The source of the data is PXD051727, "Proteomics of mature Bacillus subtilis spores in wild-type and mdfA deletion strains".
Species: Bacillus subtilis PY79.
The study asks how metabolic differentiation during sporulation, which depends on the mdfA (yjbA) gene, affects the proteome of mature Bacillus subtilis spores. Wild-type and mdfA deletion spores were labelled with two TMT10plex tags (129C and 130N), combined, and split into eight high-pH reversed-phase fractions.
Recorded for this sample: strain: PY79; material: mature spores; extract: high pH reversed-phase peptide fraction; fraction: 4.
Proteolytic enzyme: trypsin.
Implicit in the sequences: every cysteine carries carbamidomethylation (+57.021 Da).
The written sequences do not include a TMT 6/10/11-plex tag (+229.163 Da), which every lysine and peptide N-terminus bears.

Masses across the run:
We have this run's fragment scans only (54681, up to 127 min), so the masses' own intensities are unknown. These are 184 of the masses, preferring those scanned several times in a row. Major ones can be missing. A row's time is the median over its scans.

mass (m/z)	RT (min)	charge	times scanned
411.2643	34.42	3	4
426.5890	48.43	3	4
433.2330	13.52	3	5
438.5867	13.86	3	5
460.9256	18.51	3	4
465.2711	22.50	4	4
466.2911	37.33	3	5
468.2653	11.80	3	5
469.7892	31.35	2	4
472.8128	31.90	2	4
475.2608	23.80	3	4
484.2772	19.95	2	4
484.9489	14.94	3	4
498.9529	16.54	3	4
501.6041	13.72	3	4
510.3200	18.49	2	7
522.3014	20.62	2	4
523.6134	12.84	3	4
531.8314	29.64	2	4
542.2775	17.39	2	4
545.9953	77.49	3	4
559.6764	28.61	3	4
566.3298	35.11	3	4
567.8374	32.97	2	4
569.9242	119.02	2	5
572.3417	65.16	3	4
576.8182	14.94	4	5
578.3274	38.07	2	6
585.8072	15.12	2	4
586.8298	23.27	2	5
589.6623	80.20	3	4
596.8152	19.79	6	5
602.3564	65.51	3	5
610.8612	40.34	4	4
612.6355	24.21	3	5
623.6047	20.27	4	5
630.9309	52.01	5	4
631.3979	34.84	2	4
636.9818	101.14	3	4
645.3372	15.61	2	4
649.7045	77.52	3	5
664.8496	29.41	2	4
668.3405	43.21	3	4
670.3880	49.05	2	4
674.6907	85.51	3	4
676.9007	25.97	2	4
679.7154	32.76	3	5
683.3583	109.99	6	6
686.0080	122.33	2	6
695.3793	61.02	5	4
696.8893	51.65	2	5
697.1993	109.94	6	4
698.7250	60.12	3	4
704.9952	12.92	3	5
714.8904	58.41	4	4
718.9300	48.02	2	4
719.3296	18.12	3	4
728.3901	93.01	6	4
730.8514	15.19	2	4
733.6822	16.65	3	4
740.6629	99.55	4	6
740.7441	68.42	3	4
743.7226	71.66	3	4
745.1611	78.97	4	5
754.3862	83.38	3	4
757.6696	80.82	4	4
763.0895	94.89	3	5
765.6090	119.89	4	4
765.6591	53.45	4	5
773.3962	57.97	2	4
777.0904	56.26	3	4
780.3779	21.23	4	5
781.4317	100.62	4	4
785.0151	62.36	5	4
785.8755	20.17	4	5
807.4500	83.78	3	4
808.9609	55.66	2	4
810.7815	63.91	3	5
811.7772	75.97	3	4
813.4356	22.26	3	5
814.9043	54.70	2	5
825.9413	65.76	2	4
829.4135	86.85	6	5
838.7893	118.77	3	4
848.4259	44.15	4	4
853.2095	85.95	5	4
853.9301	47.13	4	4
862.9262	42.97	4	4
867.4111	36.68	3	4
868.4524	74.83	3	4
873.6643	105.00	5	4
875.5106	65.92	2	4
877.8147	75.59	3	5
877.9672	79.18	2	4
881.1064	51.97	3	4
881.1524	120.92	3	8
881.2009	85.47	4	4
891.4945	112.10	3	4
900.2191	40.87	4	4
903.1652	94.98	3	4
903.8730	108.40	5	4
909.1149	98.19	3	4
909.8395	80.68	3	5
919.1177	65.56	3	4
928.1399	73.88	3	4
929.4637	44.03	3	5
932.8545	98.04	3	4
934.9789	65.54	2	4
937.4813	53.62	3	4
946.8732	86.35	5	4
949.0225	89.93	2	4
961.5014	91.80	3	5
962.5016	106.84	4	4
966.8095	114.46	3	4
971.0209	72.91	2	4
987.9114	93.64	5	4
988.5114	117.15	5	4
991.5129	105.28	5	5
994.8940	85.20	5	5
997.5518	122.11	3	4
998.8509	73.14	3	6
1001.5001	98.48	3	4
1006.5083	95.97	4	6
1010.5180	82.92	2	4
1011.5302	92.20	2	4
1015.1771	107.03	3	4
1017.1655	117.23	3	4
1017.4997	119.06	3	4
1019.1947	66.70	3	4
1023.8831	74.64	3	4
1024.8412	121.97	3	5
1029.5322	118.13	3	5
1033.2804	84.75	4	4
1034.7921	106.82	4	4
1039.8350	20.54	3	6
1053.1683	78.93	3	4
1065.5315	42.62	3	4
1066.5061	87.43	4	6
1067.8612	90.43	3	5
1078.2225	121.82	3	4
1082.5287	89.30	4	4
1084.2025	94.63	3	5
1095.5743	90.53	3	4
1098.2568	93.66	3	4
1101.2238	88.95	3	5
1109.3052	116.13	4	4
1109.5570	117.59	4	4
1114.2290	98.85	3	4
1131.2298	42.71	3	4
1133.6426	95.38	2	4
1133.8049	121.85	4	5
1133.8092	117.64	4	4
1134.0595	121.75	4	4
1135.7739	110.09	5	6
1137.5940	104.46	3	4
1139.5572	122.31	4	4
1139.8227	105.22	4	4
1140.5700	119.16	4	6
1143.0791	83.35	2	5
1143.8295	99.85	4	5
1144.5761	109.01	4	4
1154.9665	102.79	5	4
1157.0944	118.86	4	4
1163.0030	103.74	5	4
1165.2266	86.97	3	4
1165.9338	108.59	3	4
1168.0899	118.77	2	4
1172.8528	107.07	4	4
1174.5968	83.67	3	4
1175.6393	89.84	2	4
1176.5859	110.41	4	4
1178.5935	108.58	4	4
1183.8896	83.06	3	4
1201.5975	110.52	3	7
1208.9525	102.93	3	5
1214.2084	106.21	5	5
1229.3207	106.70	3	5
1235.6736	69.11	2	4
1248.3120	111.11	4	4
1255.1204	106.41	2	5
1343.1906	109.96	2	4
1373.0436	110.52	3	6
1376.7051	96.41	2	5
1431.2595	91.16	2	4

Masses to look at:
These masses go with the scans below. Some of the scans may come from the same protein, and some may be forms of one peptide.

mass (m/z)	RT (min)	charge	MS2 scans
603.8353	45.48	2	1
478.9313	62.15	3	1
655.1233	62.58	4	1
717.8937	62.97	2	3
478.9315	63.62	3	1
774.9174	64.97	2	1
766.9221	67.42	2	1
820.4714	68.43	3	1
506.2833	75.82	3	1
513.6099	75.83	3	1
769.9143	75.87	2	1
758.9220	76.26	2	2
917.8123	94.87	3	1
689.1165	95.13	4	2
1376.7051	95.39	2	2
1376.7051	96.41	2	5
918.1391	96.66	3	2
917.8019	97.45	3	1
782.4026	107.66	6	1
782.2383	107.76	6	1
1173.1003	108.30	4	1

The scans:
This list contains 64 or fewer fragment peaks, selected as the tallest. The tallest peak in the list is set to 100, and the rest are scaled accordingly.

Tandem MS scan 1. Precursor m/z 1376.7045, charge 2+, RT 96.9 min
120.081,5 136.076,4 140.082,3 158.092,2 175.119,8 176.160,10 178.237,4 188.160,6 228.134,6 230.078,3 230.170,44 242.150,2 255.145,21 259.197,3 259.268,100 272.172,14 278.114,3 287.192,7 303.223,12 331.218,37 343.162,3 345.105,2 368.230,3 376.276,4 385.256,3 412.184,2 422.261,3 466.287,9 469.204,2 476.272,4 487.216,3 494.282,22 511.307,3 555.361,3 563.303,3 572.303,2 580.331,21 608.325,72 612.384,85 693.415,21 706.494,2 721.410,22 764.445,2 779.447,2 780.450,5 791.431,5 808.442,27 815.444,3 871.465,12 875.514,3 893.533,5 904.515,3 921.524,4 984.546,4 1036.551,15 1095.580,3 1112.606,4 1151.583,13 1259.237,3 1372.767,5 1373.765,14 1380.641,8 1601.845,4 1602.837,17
Peptide call: TYNLSLDN[Deamidated]GGDFIQIGSDGGLLPR [90%]
Protein: Laccase (cotA, P07788)
Matched peaks: y6 = 612.384, b3 = 608.325, cleaved tag = 230.170, b1 = 331.218, b5 = 808.442, b2 = 494.282, b4 = 721.410, y2-NH3 = 255.145, a4 = 693.415, a3 = 580.331, b7 = 1036.551, y2 = 272.172, b8 = 1151.583, y9 = 871.465, a1 = 303.223, a2 = 466.287, y1 = 175.119, b11 = 1380.641, int(NL) = 228.134, a6 = 893.533, a5 = 780.450, y13 = 1372.767, imm(F) = 120.081, b6 = 921.524, y10 = 984.546, y11 = 1112.606, b2-H2O = 476.272, imm(Y) = 136.076, y5 = 555.361, y3-NH3 = 368.230, y3 = 385.256, y11-NH3 = 1095.580, int(DGGL) = 343.162, int(YN) = 278.114, int(N[Deamidated]GG) = 230.078, y1-NH3 = 158.092, int(DN[Deamidated]GG) = 345.105, int(IQ) = 242.150

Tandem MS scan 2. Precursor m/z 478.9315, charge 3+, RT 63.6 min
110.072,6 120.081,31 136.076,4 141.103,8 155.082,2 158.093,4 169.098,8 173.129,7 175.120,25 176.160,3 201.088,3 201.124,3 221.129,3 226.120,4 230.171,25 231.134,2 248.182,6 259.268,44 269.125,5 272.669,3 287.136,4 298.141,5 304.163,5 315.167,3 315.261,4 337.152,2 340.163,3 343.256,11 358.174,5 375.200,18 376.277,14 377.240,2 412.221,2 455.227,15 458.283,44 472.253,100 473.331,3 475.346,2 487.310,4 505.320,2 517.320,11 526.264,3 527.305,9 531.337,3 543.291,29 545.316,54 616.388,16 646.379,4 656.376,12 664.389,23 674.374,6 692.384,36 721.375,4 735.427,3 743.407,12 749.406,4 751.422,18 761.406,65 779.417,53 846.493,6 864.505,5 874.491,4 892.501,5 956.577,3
Peptide call: LN[Deamidated]SFSLAPAER [50%]; or LN[Deamidated]SFSIAPAER [50%]
The sequence fits with Ile and with Leu.
Protein: Laccase (cotA, P07788)
Matched peaks for the first candidate: y4 = 472.253, b5-H2O = 761.406, b3 = 545.316, b5 = 779.417, b2 = 458.283, b4 = 692.384, imm(F) = 120.081, y5 = 543.291, y1 = 175.120, cleaved tag = 230.171, a4 = 664.389, y3 = 375.200, a5 = 751.422, y4-NH3 = 455.227, y6 = 656.376, y7 = 743.407, b1 = 343.256, a3 = 517.320, b3-H2O = 527.305, int(AP) = 169.098, int(AP-CO) = 141.103, int(SL-CO) = 173.129, b4-H2O = 674.374, a6 = 864.505, int(PAE) = 298.141, b6 = 892.501, y2 = 304.163, y3-NH3 = 358.174, a1 = 315.261, y1-NH3 = 158.093, y2-NH3 = 287.136, b6-H2O = 874.491, int(AE) = 201.088, y5-NH3 = 526.264, int(SL) = 201.124

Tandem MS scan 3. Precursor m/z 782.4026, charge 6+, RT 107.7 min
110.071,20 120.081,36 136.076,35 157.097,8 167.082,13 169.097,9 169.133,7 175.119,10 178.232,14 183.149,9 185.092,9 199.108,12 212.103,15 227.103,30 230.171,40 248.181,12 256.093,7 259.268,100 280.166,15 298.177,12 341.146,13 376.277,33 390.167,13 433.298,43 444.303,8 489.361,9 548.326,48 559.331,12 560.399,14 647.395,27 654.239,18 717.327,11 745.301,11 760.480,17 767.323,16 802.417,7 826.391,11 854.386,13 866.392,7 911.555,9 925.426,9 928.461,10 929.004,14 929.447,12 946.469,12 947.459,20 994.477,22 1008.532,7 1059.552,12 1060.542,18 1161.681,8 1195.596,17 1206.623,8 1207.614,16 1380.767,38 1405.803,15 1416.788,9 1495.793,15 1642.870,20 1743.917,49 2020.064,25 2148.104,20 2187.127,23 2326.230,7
Peptide call: TINEDGSLFYPSAPENPSPSLPNPSIVPAFCGETILVN[Deamidated]GK picked at isotope +1 [45%]; or TINEDGSLFYPSAPEN[Deamidated]PSPSLPNPSIVPAFCGETILVN[Deamidated]GK [15%]; or TINEDGSLFYPSAPENPSPSLPN[Deamidated]PSIVPAFCGETILVN[Deamidated]GK [15%]; or TIN[Deamidated]EDGSLFYPSAPENPSPSLPNPSIVPAFCGETILVN[Deamidated]GK [5%]
Protein: Laccase (cotA, P07788), if the peptide is right
Matched peaks for the first candidate: y3 = 548.326, y2 = 433.298, cleaved tag = 230.171, imm(F) = 120.081, imm(Y) = 136.076, y1 = 376.277, y4 = 647.395, y5 = 760.480, int(PSL-H2O) = 280.166, int(PEN) = 341.146, int(PSL) = 298.177, b7-NH3 = 929.447, b8 = 1059.552, b7 = 946.469, b7-H2O = 928.461, b2 = 444.303, b9 = 1206.623, b5 = 802.417

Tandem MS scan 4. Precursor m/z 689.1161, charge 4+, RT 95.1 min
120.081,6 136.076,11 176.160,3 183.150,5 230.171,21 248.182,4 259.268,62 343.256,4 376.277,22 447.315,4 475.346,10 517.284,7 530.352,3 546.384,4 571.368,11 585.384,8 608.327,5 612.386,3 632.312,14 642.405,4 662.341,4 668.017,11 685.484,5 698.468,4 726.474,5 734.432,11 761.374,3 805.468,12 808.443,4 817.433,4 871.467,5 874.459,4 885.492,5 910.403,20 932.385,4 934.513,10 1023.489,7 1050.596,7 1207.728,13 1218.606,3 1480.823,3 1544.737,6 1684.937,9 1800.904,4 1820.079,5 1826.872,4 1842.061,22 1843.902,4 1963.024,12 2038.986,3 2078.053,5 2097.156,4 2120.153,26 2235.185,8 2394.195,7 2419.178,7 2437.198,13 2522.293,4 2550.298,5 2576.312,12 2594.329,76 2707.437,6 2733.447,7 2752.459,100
Peptide call: TYNLSLDNGGDFIQIGSDGGLLPR picked at isotope +2 [25%]; or TYNLSLDN[Deamidated]GGDFIQIGSDGGLLPR picked at isotope +1 [5%]
Deamidation and a 13C precursor both add about 1 Da.
Protein: Laccase (cotA, P07788), if the peptide is right
Matched peaks for the first candidate: cleaved tag = 230.171, imm(Y) = 136.076, imm(F) = 120.081, b3 = 608.327, y9 = 871.467, b5 = 808.443, y6 = 612.386

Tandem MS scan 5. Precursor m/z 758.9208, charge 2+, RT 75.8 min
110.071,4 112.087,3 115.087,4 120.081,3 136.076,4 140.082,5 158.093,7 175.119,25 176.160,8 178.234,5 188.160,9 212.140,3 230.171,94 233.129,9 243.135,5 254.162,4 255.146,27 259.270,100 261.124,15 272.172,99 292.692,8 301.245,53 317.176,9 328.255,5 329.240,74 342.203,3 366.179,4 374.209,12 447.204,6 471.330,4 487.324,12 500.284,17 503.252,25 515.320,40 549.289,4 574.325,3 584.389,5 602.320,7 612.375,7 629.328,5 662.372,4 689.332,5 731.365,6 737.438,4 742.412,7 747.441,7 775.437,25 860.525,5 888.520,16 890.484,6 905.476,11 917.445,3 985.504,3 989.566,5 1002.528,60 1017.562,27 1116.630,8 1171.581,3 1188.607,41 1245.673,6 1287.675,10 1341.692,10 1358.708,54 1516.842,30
Peptide call: VWPYLEVEPR [99%]
Protein: Laccase (cotA, P07788)
Matched peaks: y2 = 272.172, cleaved tag = 230.171, b1 = 329.240, y8 = 1002.528, a1 = 301.245, y9 = 1188.607, b2 = 515.320, precursor = 1516.842, b6 = 1017.562, y2-NH3 = 255.146, b4 = 775.437, int(PYLE) = 503.252, y1 = 175.119, y4 = 500.284, b5 = 888.520, int(PY) = 261.124, int(PYL) = 374.209, a2 = 487.324, y7 = 905.476, int(PY-CO) = 233.129, b7 = 1116.630, y1-NH3 = 158.093, b3 = 612.375, int(PYLEV) = 602.320, a4 = 747.441, y6 = 742.412, int(WPY) = 447.204, int(PYLEVE) = 731.365, b8 = 1245.673, a5 = 860.525, int(LE) = 243.135, y5 = 629.328, a6 = 989.566, imm(Y) = 136.076, y2-H2O = 254.162, int(LEV) = 342.203, y8-NH3 = 985.504, imm(R-NH3) = 112.087, y9-NH3 = 1171.581

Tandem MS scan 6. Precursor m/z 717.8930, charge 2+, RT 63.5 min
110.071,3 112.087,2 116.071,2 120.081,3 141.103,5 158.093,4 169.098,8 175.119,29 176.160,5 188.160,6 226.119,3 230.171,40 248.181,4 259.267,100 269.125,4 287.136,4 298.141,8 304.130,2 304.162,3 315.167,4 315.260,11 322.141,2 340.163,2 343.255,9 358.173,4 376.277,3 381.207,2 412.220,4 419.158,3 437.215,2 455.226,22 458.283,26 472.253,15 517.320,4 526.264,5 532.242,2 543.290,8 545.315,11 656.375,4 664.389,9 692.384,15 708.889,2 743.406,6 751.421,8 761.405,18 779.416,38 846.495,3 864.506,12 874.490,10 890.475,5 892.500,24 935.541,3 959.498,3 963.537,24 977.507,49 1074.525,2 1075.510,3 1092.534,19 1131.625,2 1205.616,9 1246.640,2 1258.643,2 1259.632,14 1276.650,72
Peptide call: LN[Deamidated]SFSLAPAER [50%]; or LN[Deamidated]SFSIAPAER [50%]
The sequence fits with Ile and with Leu.
Protein: Laccase (cotA, P07788)
Matched peaks for the first candidate: y9 = 977.507, cleaved tag = 230.171, b5 = 779.416, y1 = 175.119, b2 = 458.283, b6 = 892.500, b7 = 963.537, y4-NH3 = 455.226, y10 = 1092.534, b5-H2O = 761.405, b4 = 692.384, y4 = 472.253, a6 = 864.506, a1 = 315.260, b3 = 545.315, b6-H2O = 874.490, b1 = 343.255, a4 = 664.389, a5 = 751.421, int(PAE) = 298.141, y5 = 543.290, int(AP) = 169.098, y7 = 743.406, y8 = 890.475, y5-NH3 = 526.264, int(AP-CO) = 141.103, y3-NH3 = 358.173, y1-NH3 = 158.093, y6 = 656.375, y2-NH3 = 287.136, a3 = 517.320, y9-H2O = 959.498, imm(F) = 120.081, a7 = 935.541, y2 = 304.162, y10-NH3 = 1075.510, int(SFS-H2O) = 304.130, int(SFS) = 322.141, y10-H2O = 1074.525, imm(R-NH3) = 112.087, b9 = 1131.625, precursor-H2O²⁺ = 708.889

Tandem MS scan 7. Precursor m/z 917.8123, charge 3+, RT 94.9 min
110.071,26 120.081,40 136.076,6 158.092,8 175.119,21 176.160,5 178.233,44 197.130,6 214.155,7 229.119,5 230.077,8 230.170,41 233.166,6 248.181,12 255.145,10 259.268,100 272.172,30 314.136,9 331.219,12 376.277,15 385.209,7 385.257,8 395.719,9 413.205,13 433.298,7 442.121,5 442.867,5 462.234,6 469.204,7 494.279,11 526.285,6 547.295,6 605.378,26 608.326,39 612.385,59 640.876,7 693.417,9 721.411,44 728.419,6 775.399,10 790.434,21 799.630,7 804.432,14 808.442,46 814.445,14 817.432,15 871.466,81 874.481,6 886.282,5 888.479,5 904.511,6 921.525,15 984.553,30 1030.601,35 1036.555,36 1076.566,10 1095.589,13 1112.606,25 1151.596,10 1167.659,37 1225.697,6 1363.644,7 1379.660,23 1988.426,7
Relative to scan 1, the neutral mass is about 0.98 Da lighter. The peaks in common include that scan's b7, y1, y2, y3, y6, y9, y10 and y11. Shifted by that mass: scan 1's b11 to 1379.660.
Peptide call: TYNLSLDNGGDFIQIGSDGGLLPR [99%]
Protein: Laccase (cotA, P07788)
Matched peaks: y9 = 871.466, y6 = 612.385, b5 = 808.442, b4 = 721.411, cleaved tag = 230.170, imm(F) = 120.081, b3 = 608.326, b7 = 1036.555, y10 = 984.553, y2 = 272.172, y11 = 1112.606, b11 = 1379.660, y1 = 175.119, b5-H2O = 790.434, b6 = 921.525, y8 = 814.445, y11-NH3 = 1095.589, b1 = 331.219, b2 = 494.279, y2-NH3 = 255.145, a4 = 693.417, y1-NH3 = 158.092, y3 = 385.257, int(DN) = 230.077, imm(Y) = 136.076, y12 = 1225.697, int(LD) = 229.119

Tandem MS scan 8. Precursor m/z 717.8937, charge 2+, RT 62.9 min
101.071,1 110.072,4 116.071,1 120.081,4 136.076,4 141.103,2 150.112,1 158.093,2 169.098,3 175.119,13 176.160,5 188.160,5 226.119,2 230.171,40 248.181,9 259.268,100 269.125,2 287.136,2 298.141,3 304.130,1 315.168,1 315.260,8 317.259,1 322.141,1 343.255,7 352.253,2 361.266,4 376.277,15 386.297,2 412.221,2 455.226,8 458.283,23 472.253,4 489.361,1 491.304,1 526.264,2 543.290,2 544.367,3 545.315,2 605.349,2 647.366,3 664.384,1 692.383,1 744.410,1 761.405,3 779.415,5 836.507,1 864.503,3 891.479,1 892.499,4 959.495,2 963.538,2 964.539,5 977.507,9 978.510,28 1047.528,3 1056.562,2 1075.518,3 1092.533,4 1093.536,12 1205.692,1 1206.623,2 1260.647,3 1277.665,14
Peptide call: LN[Deamidated]SFSLAPAER [50%]; or LN[Deamidated]SFSIAPAER [50%]
The sequence fits with Ile and with Leu.
Protein: Laccase (cotA, P07788)
Matched peaks for the first candidate: cleaved tag = 230.171, b2 = 458.283, y1 = 175.119, y9 = 977.507, a1 = 315.260, y4-NH3 = 455.226, b1 = 343.255, b5 = 779.415, imm(F) = 120.081, y4 = 472.253, b6 = 892.499, y10 = 1092.533, y10-NH3 = 1075.518, int(PAE) = 298.141, b5-H2O = 761.405, a6 = 864.503, b3 = 545.315, y1-NH3 = 158.093, y9-H2O = 959.495, y5-NH3 = 526.264, y5 = 543.290, y2-NH3 = 287.136, b7 = 963.538, b4 = 692.383, int(SFS) = 322.141, int(SFS-H2O) = 304.130, a4 = 664.384

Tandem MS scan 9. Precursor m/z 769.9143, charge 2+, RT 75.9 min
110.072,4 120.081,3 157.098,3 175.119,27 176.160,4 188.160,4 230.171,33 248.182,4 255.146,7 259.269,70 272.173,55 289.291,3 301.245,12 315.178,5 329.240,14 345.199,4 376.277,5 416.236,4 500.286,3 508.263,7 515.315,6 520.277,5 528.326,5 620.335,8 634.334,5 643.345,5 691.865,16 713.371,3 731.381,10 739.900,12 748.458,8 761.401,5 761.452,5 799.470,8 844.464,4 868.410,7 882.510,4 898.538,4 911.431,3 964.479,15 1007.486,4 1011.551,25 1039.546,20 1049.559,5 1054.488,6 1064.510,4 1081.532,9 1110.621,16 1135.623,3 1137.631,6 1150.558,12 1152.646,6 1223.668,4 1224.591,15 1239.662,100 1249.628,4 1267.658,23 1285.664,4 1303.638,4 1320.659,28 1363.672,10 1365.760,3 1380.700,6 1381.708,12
Relative to scan 5, this peptide measures about 21.99 Da heavier. Shared peaks include scan 5's b1, b2, y1, y2 and y4. Moved by the same mass: that scan's b6 to 1039.546, b8 to 1267.658.
Peptide call: VWPYLEVEPR with a sodium ion in place of a proton (+21.982 Da) (unlocalised) [90%]
Protein: Laccase (cotA, P07788)
Matched peaks: a8 = 1239.662, y2 = 272.173, cleaved tag = 230.171, y1 = 175.119, a6 = 1011.551, b8 = 1267.658, b6 = 1039.546, b1 = 329.240, a1 = 301.245, y2-NH3 = 255.146, b2 = 515.315, precursor-NH3²⁺ = 761.401, y8-NH3 = 1007.486, y4 = 500.286

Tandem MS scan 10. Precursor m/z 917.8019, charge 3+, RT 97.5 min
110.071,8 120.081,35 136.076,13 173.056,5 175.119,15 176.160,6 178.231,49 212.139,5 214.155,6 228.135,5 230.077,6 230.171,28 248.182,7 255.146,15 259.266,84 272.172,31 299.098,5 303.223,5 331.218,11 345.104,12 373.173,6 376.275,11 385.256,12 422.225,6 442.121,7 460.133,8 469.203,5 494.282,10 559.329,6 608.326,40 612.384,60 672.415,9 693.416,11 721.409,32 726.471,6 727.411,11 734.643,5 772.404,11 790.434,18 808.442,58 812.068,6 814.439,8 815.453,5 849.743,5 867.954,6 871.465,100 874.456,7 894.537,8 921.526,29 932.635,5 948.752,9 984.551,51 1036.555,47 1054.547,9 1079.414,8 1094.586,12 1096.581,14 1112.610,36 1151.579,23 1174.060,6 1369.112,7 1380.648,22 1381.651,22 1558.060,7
Same precursor as scan 7, but 3 min later. Shared peaks include scan 7's y1, y2, y3, y6, y8, y9, y10 and y11.
Peptide call: TYNLSLDNGGDFIQIGSDGGLLPR [90%]
Protein: Laccase (cotA, P07788)
Matched peaks: y9 = 871.465, y6 = 612.384, b5 = 808.442, y10 = 984.551, b7 = 1036.555, b3 = 608.326, y11 = 1112.610, imm(F) = 120.081, b4 = 721.409, y2 = 272.172, b6 = 921.526, cleaved tag = 230.171, b5-H2O = 790.434, y2-NH3 = 255.146, y1 = 175.119, imm(Y) = 136.076, y3 = 385.256, a4 = 693.416, b1 = 331.218, y7 = 727.411, b2 = 494.282, y8 = 814.439, int(DN) = 230.077, int(IGSD) = 373.173, a1 = 303.223, int(NL) = 228.135, int(GD) = 173.056

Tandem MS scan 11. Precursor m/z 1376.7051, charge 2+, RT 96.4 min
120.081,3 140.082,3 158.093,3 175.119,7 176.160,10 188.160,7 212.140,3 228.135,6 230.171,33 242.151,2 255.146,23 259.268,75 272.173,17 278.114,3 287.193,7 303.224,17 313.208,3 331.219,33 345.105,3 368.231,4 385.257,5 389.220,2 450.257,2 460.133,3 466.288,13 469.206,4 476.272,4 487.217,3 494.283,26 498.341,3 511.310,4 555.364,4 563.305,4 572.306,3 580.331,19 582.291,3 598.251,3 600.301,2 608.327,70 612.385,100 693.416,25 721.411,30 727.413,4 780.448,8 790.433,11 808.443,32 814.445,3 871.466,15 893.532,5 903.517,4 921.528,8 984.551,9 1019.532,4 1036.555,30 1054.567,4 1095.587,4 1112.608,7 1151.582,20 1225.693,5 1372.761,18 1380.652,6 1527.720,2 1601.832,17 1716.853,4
The same precursor as scan 1. Shared peaks include scan 1's y2, y3, y5, y6, y9, y10, y11 and y13.
Peptide call: TYNLSLDN[Deamidated]GGDFIQIGSDGGLLPR [99%]
Protein: Laccase (cotA, P07788)
Matched peaks: y6 = 612.385, b3 = 608.327, cleaved tag = 230.171, b1 = 331.219, b5 = 808.443, b4 = 721.411, b7 = 1036.555, b2 = 494.283, a4 = 693.416, y2-NH3 = 255.146, b8 = 1151.582, a3 = 580.331, y13 = 1372.761, y16 = 1601.832, y2 = 272.173, a1 = 303.224, y9 = 871.466, a2 = 466.288, b5-H2O = 790.433, y10 = 984.551, b6 = 921.528, a5 = 780.448, y1 = 175.119, y11 = 1112.608, b11 = 1380.652, int(NL) = 228.135, y3 = 385.257, y12 = 1225.693, a6 = 893.532, y17 = 1716.853, y11-NH3 = 1095.587, b2-H2O = 476.272, b6-H2O = 903.517, y7 = 727.413, y3-NH3 = 368.231, y5 = 555.364, b7-NH3 = 1019.532, y8 = 814.445, imm(F) = 120.081, int(DN[Deamidated]GG) = 345.105, int(YN) = 278.114, y1-NH3 = 158.093, y4 = 498.341, b12 = 1527.720, int(FIQ) = 389.220, int(IQ) = 242.151

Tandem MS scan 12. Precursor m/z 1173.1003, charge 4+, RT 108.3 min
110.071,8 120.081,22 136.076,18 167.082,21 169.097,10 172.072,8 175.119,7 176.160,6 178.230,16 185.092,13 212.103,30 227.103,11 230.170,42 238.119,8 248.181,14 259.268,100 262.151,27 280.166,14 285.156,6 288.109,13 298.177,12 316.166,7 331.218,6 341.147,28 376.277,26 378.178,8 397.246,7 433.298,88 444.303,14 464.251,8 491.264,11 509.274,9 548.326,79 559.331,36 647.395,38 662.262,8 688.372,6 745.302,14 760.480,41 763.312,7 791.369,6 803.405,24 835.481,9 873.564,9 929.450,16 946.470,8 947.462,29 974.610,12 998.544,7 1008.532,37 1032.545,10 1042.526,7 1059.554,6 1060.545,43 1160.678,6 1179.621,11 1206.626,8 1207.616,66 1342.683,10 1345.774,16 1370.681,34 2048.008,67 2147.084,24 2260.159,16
Peptide call: TIN[Deamidated]EDGSLFYPSAPENPSPSLPNPSIVPAFCGETILVN[Deamidated]GK [90%]
Protein: Laccase (cotA, P07788)
Matched peaks: y2 = 433.298, y3 = 548.326, b9 = 1207.616, b8 = 1060.545, cleaved tag = 230.170, y5 = 760.480, y4 = 647.395, b3 = 559.331, b10 = 1370.681, int(NP) = 212.103, b7 = 947.462, int(PEN) = 341.147, y1 = 376.277, b5 = 803.405, imm(F) = 120.081, int(PS-H2O) = 167.082, imm(Y) = 136.076, b7-H2O = 929.450, b2 = 444.303, int(PSL-H2O) = 280.166, int(PS) = 185.092, y7 = 974.610, int(PSL) = 298.177, int(PE) = 227.103, a9 = 1179.621, a8 = 1032.545, a10 = 1342.683, int(AP) = 169.097, y6 = 873.564, int(PSLPN) = 509.274, int(PAFCGE) = 662.262, int(PAF) = 316.166, b8-H2O = 1042.526, int(PSIV) = 397.246, b1 = 331.218, y9 = 1160.678, b4 = 688.372

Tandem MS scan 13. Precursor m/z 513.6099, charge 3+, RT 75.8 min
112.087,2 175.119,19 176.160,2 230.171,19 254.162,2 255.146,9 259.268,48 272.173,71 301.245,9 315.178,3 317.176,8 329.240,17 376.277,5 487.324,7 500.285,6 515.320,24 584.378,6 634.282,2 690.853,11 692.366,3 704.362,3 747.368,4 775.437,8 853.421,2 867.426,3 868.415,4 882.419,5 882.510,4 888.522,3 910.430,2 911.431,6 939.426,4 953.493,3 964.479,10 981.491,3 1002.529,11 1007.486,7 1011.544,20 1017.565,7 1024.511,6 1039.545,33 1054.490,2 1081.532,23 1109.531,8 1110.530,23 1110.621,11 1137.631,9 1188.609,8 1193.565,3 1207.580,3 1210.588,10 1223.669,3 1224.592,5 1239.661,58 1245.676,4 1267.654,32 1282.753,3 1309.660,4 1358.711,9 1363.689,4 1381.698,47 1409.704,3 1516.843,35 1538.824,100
The same neutral mass as scan 9, at another charge and at about the same time. The peaks in common include that scan's b1, b2, b6, b8, y1, y2 and y4.
Peptide call: VWPYLEVEPR, carrying a sodium ion in place of a proton (+21.982 Da) at an undetermined site [90%]
Protein: Laccase (cotA, P07788)
Matched peaks: precursor = 1538.824, y2 = 272.173, a8 = 1239.661, b6 = 1039.545, b8 = 1267.654, b2 = 515.320, y1 = 175.119, cleaved tag = 230.171, b1 = 329.240, y9 = 1210.588, y2-NH3 = 255.146, a1 = 301.245, b4 = 775.437, y8-NH3 = 1007.486, a2 = 487.324, y8 = 1024.511, y4 = 500.285, a3 = 584.378, y6-NH3 = 747.368, b5 = 888.522, y9-NH3 = 1193.565, y5-NH3 = 634.282, y7-NH3 = 910.430, imm(R-NH3) = 112.087, y2-H2O = 254.162

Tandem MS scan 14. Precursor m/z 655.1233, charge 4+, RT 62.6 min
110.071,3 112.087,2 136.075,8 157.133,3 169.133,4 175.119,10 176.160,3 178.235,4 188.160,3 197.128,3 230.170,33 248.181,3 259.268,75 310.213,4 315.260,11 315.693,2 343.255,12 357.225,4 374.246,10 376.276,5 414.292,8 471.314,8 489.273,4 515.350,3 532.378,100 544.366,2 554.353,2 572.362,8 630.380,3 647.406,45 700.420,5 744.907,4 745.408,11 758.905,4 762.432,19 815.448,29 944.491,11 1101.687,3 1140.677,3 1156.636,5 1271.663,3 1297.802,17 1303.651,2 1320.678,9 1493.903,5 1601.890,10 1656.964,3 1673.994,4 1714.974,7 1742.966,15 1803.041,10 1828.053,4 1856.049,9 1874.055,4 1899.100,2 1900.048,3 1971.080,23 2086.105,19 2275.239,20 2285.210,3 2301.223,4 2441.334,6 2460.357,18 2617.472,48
Peptide call: LAGTQDEYGRPVLLLN[Deamidated]N[Deamidated]KR [99%]
Protein: Laccase (cotA, P07788)
Matched peaks: y2 = 532.378, precursor = 2617.472, y3 = 647.406, cleaved tag = 230.170, b6 = 815.448, b16 = 1971.080, y18 = 2275.239, b17 = 2086.105, y4 = 762.432, y9 = 1297.802, b14 = 1742.966, b1 = 343.255, a1 = 315.260, y4-NH3 = 745.408, b7 = 944.491, y1 = 175.119, y13 = 1803.041, b15 = 1856.049, b10 = 1320.678, b4 = 572.362, b2 = 414.292, imm(Y) = 136.075, b3 = 471.314, a14 = 1714.974, y11-NH3 = 1493.903, b5 = 700.420, a15 = 1828.053, int(PV-CO) = 169.133, y12 = 1673.994, b12²⁺ = 758.905, int(PVL) = 310.213, y2-NH3 = 515.350, int(PV) = 197.128, y12-NH3 = 1656.964, y3-NH3 = 630.380, y14-H2O = 1900.048, y7 = 1101.687, imm(R-NH3) = 112.087, y3-NH3²⁺ = 315.693, a4 = 544.366, b4-H2O = 554.353, b10-NH3 = 1303.651

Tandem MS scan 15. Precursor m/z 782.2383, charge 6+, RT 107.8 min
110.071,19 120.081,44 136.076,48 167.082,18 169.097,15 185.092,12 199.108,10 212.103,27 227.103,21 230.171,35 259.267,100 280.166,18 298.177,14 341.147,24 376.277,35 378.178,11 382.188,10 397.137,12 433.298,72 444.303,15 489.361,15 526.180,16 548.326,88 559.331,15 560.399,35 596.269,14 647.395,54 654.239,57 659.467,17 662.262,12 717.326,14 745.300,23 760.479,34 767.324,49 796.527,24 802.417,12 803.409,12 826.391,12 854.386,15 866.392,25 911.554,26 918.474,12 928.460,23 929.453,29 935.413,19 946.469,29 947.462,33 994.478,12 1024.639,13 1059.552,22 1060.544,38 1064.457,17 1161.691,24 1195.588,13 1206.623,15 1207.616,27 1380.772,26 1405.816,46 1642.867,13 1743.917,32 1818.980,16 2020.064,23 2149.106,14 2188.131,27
Relative to scan 12, this peptide measures about 0.99 Da lighter. Recurring here: that scan's b2, y1, y2, y3, y4 and y5. Moved by the same mass: that scan's b5 to 802.417, b7 to 946.469, b8 to 1059.552, b9 to 1206.623.
Peptide call: TINEDGSLFYPSAPENPSPSLPNPSIVPAFCGETILVN[Deamidated]GK [90%]
Protein: Laccase (cotA, P07788)
Matched peaks: y3 = 548.326, y2 = 433.298, y4 = 647.395, imm(Y) = 136.076, imm(F) = 120.081, y1 = 376.277, cleaved tag = 230.171, y5 = 760.479, b7-NH3 = 929.453, b7 = 946.469, int(PEN) = 341.147, b7-H2O = 928.460, b8 = 1059.552, int(PSL-H2O) = 280.166, b2 = 444.303, b9 = 1206.623, int(PSL) = 298.177, int(PSAPEN) = 596.269, b5 = 802.417, a7 = 918.474, int(PAFCGE) = 662.262

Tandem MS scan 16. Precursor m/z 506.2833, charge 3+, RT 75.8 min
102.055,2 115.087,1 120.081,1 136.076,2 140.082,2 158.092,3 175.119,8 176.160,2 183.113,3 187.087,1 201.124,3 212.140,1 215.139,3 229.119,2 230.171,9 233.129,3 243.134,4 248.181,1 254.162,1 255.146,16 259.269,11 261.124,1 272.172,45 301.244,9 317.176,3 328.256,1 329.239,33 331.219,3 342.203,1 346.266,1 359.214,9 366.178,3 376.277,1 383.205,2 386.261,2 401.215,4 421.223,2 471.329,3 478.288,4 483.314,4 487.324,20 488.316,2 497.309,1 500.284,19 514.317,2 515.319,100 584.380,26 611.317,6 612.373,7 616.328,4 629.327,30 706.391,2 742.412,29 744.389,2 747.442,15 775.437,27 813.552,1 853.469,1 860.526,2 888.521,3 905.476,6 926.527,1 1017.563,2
Same neutral mass as scan 5, at another charge and at about the same time. Recurring here: that scan's b5, b6, y1, y2, y4, y5, y6 and y7.
Peptide call: VWPYLEVEPR [99%]
Protein: Laccase (cotA, P07788)
Matched peaks: b2 = 515.319, y2 = 272.172, b1 = 329.239, y5 = 629.327, y6 = 742.412, b4 = 775.437, a3 = 584.380, a2 = 487.324, y4 = 500.284, y2-NH3 = 255.146, a4 = 747.442, cleaved tag = 230.171, a1 = 301.244, y1 = 175.119, b3 = 612.373, y5-H2O = 611.317, y7 = 905.476, int(LE) = 243.134, y3 = 401.215, int(PY-CO) = 233.129, int(LE-CO) = 215.139, b5 = 888.521, int(EV-CO) = 201.124, y1-NH3 = 158.092, imm(E) = 102.055, a5 = 860.526, b6 = 1017.563, int(EV) = 229.119, y3-H2O = 383.205, imm(Y) = 136.076, y2-H2O = 254.162, int(LEV) = 342.203, b2-H2O = 497.309, int(PY) = 261.124

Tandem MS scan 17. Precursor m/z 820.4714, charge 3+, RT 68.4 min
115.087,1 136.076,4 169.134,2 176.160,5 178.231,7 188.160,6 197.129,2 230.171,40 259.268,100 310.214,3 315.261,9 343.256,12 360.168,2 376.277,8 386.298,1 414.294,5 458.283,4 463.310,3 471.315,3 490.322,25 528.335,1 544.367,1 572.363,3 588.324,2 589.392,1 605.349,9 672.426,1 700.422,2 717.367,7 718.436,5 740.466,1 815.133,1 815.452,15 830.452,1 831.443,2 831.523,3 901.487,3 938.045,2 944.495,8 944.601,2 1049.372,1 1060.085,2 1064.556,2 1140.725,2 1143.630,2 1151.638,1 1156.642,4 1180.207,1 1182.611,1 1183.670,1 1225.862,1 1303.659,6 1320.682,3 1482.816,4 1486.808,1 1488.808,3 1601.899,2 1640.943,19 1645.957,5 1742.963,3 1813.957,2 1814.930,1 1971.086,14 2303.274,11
Compared with scan 14, the neutral mass is about 158.07 Da lighter. Recurring here: that scan's b2, b3, b4, b5, b6, b7, b10 and b14.
Peptide call: LAGTQDEYGRPVLLLNNK [99%]
Protein: Laccase (cotA, P07788)
Matched peaks: cleaved tag = 230.171, y2 = 490.322, b6 = 815.452, y15-H2O = 1971.086, b1 = 343.256, a1 = 315.261, y1 = 376.277, b7 = 944.495, b10-NH3 = 1303.659, b2 = 414.294, imm(Y) = 136.076, b14 = 1742.963, b10 = 1320.682, int(PVL) = 310.214, b4 = 572.363, b3 = 471.315, b5 = 700.422, a4 = 544.367, a5 = 672.426, a2 = 386.298

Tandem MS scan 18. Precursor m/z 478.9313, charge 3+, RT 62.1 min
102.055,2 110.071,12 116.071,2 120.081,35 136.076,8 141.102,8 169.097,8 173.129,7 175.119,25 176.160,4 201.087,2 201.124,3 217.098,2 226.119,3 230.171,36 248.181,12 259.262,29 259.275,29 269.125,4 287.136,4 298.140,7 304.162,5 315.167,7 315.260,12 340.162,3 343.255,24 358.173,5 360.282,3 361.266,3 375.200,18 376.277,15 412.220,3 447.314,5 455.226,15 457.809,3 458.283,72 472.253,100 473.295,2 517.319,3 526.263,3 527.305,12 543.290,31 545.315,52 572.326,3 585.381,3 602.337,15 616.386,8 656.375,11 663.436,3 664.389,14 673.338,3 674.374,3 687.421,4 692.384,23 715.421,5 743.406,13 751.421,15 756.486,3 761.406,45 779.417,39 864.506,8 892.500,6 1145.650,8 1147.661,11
Peptide call: LN[Deamidated]SFSLAPAER [50%]; or LN[Deamidated]SFSIAPAER [50%]
The sequence fits with Ile and with Leu.
Protein: Laccase (cotA, P07788)
Matched peaks for the first candidate: y4 = 472.253, b2 = 458.283, b3 = 545.315, b5-H2O = 761.406, b5 = 779.417, cleaved tag = 230.171, imm(F) = 120.081, y5 = 543.290, y1 = 175.119, b1 = 343.255, b4 = 692.384, y3 = 375.200, a5 = 751.421, y4-NH3 = 455.226, a4 = 664.389, y7 = 743.406, b3-H2O = 527.305, a1 = 315.260, y6 = 656.375, int(AP-CO) = 141.102, a6 = 864.506, int(AP) = 169.097, int(SL-CO) = 173.129, int(PAE) = 298.140, b6 = 892.500, y3-NH3 = 358.173, y2 = 304.162, y2-NH3 = 287.136, y5-NH3 = 526.263, a3 = 517.319, b4-H2O = 674.374, int(SL) = 201.124, int(AE) = 201.087, imm(E) = 102.055

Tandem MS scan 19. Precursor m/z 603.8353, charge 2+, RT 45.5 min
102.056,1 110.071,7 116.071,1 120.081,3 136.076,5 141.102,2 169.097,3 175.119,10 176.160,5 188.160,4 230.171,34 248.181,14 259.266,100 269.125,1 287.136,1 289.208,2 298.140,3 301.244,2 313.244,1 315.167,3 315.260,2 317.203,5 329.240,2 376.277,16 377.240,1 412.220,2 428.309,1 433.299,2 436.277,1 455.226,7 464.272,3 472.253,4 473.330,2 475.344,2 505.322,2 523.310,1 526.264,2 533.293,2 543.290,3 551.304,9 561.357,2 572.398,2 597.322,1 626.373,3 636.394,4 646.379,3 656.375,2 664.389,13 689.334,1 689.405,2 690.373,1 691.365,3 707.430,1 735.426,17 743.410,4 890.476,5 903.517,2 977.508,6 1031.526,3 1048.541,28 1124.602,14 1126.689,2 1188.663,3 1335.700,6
Peptide call: SFSLAPAER [50%]; or SFSIAPAER [50%]
The sequence fits with Ile and with Leu.
Protein: Laccase (cotA, P07788)
Matched peaks for the first candidate: cleaved tag = 230.171, b5 = 735.426, b4 = 664.389, y1 = 175.119, b3 = 551.304, y4-NH3 = 455.226, y8 = 890.476, b1 = 317.203, y4 = 472.253, a4 = 636.394, y7 = 743.410, imm(F) = 120.081, b4-H2O = 646.379, int(PAE) = 298.140, b2 = 464.272, y5 = 543.290, a1 = 289.208, b7 = 903.517, y6 = 656.375, b3-H2O = 533.293, y5-NH3 = 526.264, a5 = 707.430, y2-NH3 = 287.136, a3 = 523.310, imm(E) = 102.056, a2 = 436.277

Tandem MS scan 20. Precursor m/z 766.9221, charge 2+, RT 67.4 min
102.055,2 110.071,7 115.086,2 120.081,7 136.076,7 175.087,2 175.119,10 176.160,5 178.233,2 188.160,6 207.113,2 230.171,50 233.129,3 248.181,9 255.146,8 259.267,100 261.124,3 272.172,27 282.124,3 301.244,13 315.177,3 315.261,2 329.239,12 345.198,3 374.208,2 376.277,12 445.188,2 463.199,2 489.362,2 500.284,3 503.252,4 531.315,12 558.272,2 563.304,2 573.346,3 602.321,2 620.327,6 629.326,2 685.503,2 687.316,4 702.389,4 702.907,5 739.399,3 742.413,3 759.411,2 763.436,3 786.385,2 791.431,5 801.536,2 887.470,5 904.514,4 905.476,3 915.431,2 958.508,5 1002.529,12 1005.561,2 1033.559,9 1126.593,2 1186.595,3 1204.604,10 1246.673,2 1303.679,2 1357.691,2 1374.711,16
Relative to scan 16, the neutral mass is about 16.00 Da heavier. Shared peaks include scan 16's b1, y1, y2, y4, y5, y6 and y7. Shifted by that mass: that scan's b2 to 531.315, b4 to 791.431, b5 to 904.514, b6 to 1033.559.
Peptide call: VW[Oxidation]PYLEVEPR [90%]
Protein: Laccase (cotA, P07788)
Matched peaks: cleaved tag = 230.171, y2 = 272.172, a1 = 301.244, y8 = 1002.529, b1 = 329.239, b2 = 531.315, y1 = 175.119, y9 = 1204.604, b6 = 1033.559, y2-NH3 = 255.146, imm(Y) = 136.076, b4 = 791.431, y7-H2O = 887.470, b5 = 904.514, int(PYLE) = 503.252, y4 = 500.284, a4 = 763.436, y7 = 905.476, y9-H2O = 1186.595, y6 = 742.413, int(PYL) = 374.208, int(W[Oxidation]PY) = 463.199, int(PYLEV) = 602.321, y5 = 629.326, imm(E) = 102.055, a6 = 1005.561

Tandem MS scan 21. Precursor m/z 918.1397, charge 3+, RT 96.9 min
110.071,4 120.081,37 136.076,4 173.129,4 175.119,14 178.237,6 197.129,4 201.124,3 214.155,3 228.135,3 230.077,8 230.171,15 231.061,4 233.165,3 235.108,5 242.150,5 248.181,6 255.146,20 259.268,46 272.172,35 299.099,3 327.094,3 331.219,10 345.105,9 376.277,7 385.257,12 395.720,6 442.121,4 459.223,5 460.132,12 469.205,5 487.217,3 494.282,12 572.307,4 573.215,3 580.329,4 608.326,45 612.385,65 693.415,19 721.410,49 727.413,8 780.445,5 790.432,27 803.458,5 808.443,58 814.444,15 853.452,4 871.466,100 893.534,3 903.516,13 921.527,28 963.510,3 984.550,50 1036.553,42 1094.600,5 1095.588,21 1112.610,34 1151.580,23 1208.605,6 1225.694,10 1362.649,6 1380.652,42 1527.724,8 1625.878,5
Same neutral mass as scan 11, in a different charge state. Recurring here: that scan's y3, y6, y7, y8, y9, y10, y11 and y12.
Peptide call: TYNLSLDN[Deamidated]GGDFIQIGSDGGLLPR [99%]
Protein: Laccase (cotA, P07788)
Matched peaks: y9 = 871.466, y6 = 612.385, b5 = 808.443, y10 = 984.550, b4 = 721.410, b3 = 608.326, b7 = 1036.553, b11 = 1380.652, imm(F) = 120.081, y2 = 272.172, y11 = 1112.610, b6 = 921.527, b5-H2O = 790.432, b8 = 1151.580, y11-NH3 = 1095.588, y2-NH3 = 255.146, a4 = 693.415, cleaved tag = 230.171, y8 = 814.444, y1 = 175.119, b6-H2O = 903.516, b2 = 494.282, y3 = 385.257, y12 = 1225.694, b1 = 331.219, int(DN[Deamidated]GG) = 345.105, int(N[Deamidated]GG) = 230.077, b12 = 1527.724, y7 = 727.413, b9 = 1208.605, b11-H2O = 1362.649, y11-H2O = 1094.600, int(IQ) = 242.150, a5 = 780.445, y9-H2O = 853.452, a3 = 580.329, int(LS-CO) = 173.129, int(DN[Deamidated]) = 231.061, imm(Y) = 136.076, int(LS) = 201.124, a6 = 893.534, int(IQ-CO) = 214.155, int(NL) = 228.135

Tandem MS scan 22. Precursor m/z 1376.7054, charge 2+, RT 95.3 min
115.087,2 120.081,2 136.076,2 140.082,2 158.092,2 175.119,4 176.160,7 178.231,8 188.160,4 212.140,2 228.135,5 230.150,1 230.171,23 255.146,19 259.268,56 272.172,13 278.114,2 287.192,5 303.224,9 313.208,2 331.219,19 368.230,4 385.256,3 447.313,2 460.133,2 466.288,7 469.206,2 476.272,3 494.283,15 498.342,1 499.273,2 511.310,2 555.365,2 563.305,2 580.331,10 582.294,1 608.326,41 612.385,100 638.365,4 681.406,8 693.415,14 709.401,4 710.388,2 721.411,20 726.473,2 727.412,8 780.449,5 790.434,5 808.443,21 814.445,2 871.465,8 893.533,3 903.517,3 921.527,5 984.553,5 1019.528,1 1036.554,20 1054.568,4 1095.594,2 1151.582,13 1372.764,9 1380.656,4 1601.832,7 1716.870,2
Same precursor as scan 11. The peaks in common include scan 11's y6, y7, y8, y9, y10, y13, y16 and y17.
Peptide call: TYNLSLDN[Deamidated]GGDFIQIGSDGGLLPR [99%]
Protein: Laccase (cotA, P07788)
Matched peaks: y6 = 612.385, b3 = 608.326, cleaved tag = 230.171, b5 = 808.443, b4 = 721.411, b7 = 1036.554, y2-NH3 = 255.146, b1 = 331.219, b2 = 494.283, a4 = 693.415, b8 = 1151.582, y2 = 272.172, a3 = 580.331, a1 = 303.224, y13 = 1372.764, y7 = 727.412, y9 = 871.465, a2 = 466.288, y16 = 1601.832, int(NL) = 228.135, a5 = 780.449, y10 = 984.553, b6 = 921.527, b5-H2O = 790.434, b11 = 1380.656, y1 = 175.119, y7-H2O = 709.401, y3-NH3 = 368.230, y3 = 385.256, b6-H2O = 903.517, b2-H2O = 476.272, a6 = 893.533, y7-NH3 = 710.388, y1-NH3 = 158.092, y5 = 555.365, int(YN) = 278.114, y17 = 1716.870, imm(Y) = 136.076, y8 = 814.445, imm(F) = 120.081, y4 = 498.342, b7-NH3 = 1019.528

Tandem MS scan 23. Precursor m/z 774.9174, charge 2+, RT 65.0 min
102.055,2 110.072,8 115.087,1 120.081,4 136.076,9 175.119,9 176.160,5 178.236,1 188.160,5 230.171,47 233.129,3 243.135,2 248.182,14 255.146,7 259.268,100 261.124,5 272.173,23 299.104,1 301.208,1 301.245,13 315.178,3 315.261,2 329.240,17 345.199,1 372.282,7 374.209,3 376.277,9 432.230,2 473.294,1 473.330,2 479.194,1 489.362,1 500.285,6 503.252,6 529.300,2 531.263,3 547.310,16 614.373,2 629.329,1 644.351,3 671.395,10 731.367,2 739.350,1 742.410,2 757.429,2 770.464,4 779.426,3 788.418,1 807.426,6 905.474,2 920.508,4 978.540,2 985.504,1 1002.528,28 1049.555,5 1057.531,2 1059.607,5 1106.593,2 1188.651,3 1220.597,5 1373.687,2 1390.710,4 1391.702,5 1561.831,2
Compared with scan 16, this peptide measures about 31.99 Da heavier. Recurring here: scan 16's b1, y1, y2, y4, y5, y6 and y7. Moved by the same mass: that scan's b2 to 547.310, b4 to 807.426, b5 to 920.508, b6 to 1049.555.
Peptide call: VW[Dioxidation]PYLEVEPR [90%]
Protein: Laccase (cotA, P07788)
Matched peaks: cleaved tag = 230.171, y8 = 1002.528, y2 = 272.173, b1 = 329.240, b2 = 547.310, a1 = 301.245, imm(Y) = 136.076, y1 = 175.119, y2-NH3 = 255.146, int(PYLE) = 503.252, y4 = 500.285, b4 = 807.426, b6 = 1049.555, y9 = 1220.597, b5 = 920.508, a4 = 779.426, int(PYL) = 374.209, y7 = 905.474, b2-H2O = 529.300, y6 = 742.410, int(PYLEVE) = 731.367, imm(E) = 102.055, y5 = 629.329, int(W[Dioxidation]PY) = 479.194, y8-NH3 = 985.504

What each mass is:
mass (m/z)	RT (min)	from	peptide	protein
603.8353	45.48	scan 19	SFSLAPAER (I or L uncertain)	cotA
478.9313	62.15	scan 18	LN[Deamidated]SFSLAPAER (I or L uncertain)	cotA
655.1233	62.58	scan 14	LAGTQDEYGRPVLLLN[Deamidated]N[Deamidated]KR	cotA
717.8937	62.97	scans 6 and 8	LN[Deamidated]SFSLAPAER (I or L uncertain)	cotA
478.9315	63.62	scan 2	LN[Deamidated]SFSLAPAER (I or L uncertain)	cotA
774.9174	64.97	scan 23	VW[Dioxidation]PYLEVEPR	cotA
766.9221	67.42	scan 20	VW[Oxidation]PYLEVEPR	cotA
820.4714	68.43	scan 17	LAGTQDEYGRPVLLLNNK	cotA
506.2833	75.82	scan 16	VWPYLEVEPR	cotA
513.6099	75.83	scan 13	VWPYLEVEPR with a sodium ion in place of a proton (+21.982 Da); the site is not settled	cotA
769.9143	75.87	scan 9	VWPYLEVEPR with a sodium ion in place of a proton (+21.982 Da); the site is not settled	cotA
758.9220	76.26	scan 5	VWPYLEVEPR	cotA
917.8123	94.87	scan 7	TYNLSLDNGGDFIQIGSDGGLLPR	cotA
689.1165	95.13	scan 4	TYNLSLDNGGDFIQIGSDGGLLPR picked at isotope +2 (only a guess)	cotA, if the peptide is right
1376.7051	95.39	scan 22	TYNLSLDN[Deamidated]GGDFIQIGSDGGLLPR	cotA
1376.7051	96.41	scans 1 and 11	TYNLSLDN[Deamidated]GGDFIQIGSDGGLLPR	cotA
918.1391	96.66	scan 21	TYNLSLDN[Deamidated]GGDFIQIGSDGGLLPR	cotA
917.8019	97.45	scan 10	TYNLSLDNGGDFIQIGSDGGLLPR	cotA
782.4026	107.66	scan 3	TINEDGSLFYPSAPENPSPSLPNPSIVPAFCGETILVN[Deamidated]GK picked at isotope +1 (only a guess)	cotA, if the peptide is right
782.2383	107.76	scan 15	TINEDGSLFYPSAPENPSPSLPNPSIVPAFCGETILVN[Deamidated]GK	cotA
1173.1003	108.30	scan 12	TIN[Deamidated]EDGSLFYPSAPENPSPSLPNPSIVPAFCGETILVN[Deamidated]GK	cotA

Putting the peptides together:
- Scans 1, 2, 5, 6, 7, 8, 9, 10, 11, 12, 13, 14, 15, 16, 17, 18, 19, 20, 21, 22 and 23: 7 peptides of Laccase (cotA, P07788). These scans cover residues 199-248, 262-285, 289-299 and 374-392 of its 513 residues. Scans 3 and 4 may belong here too.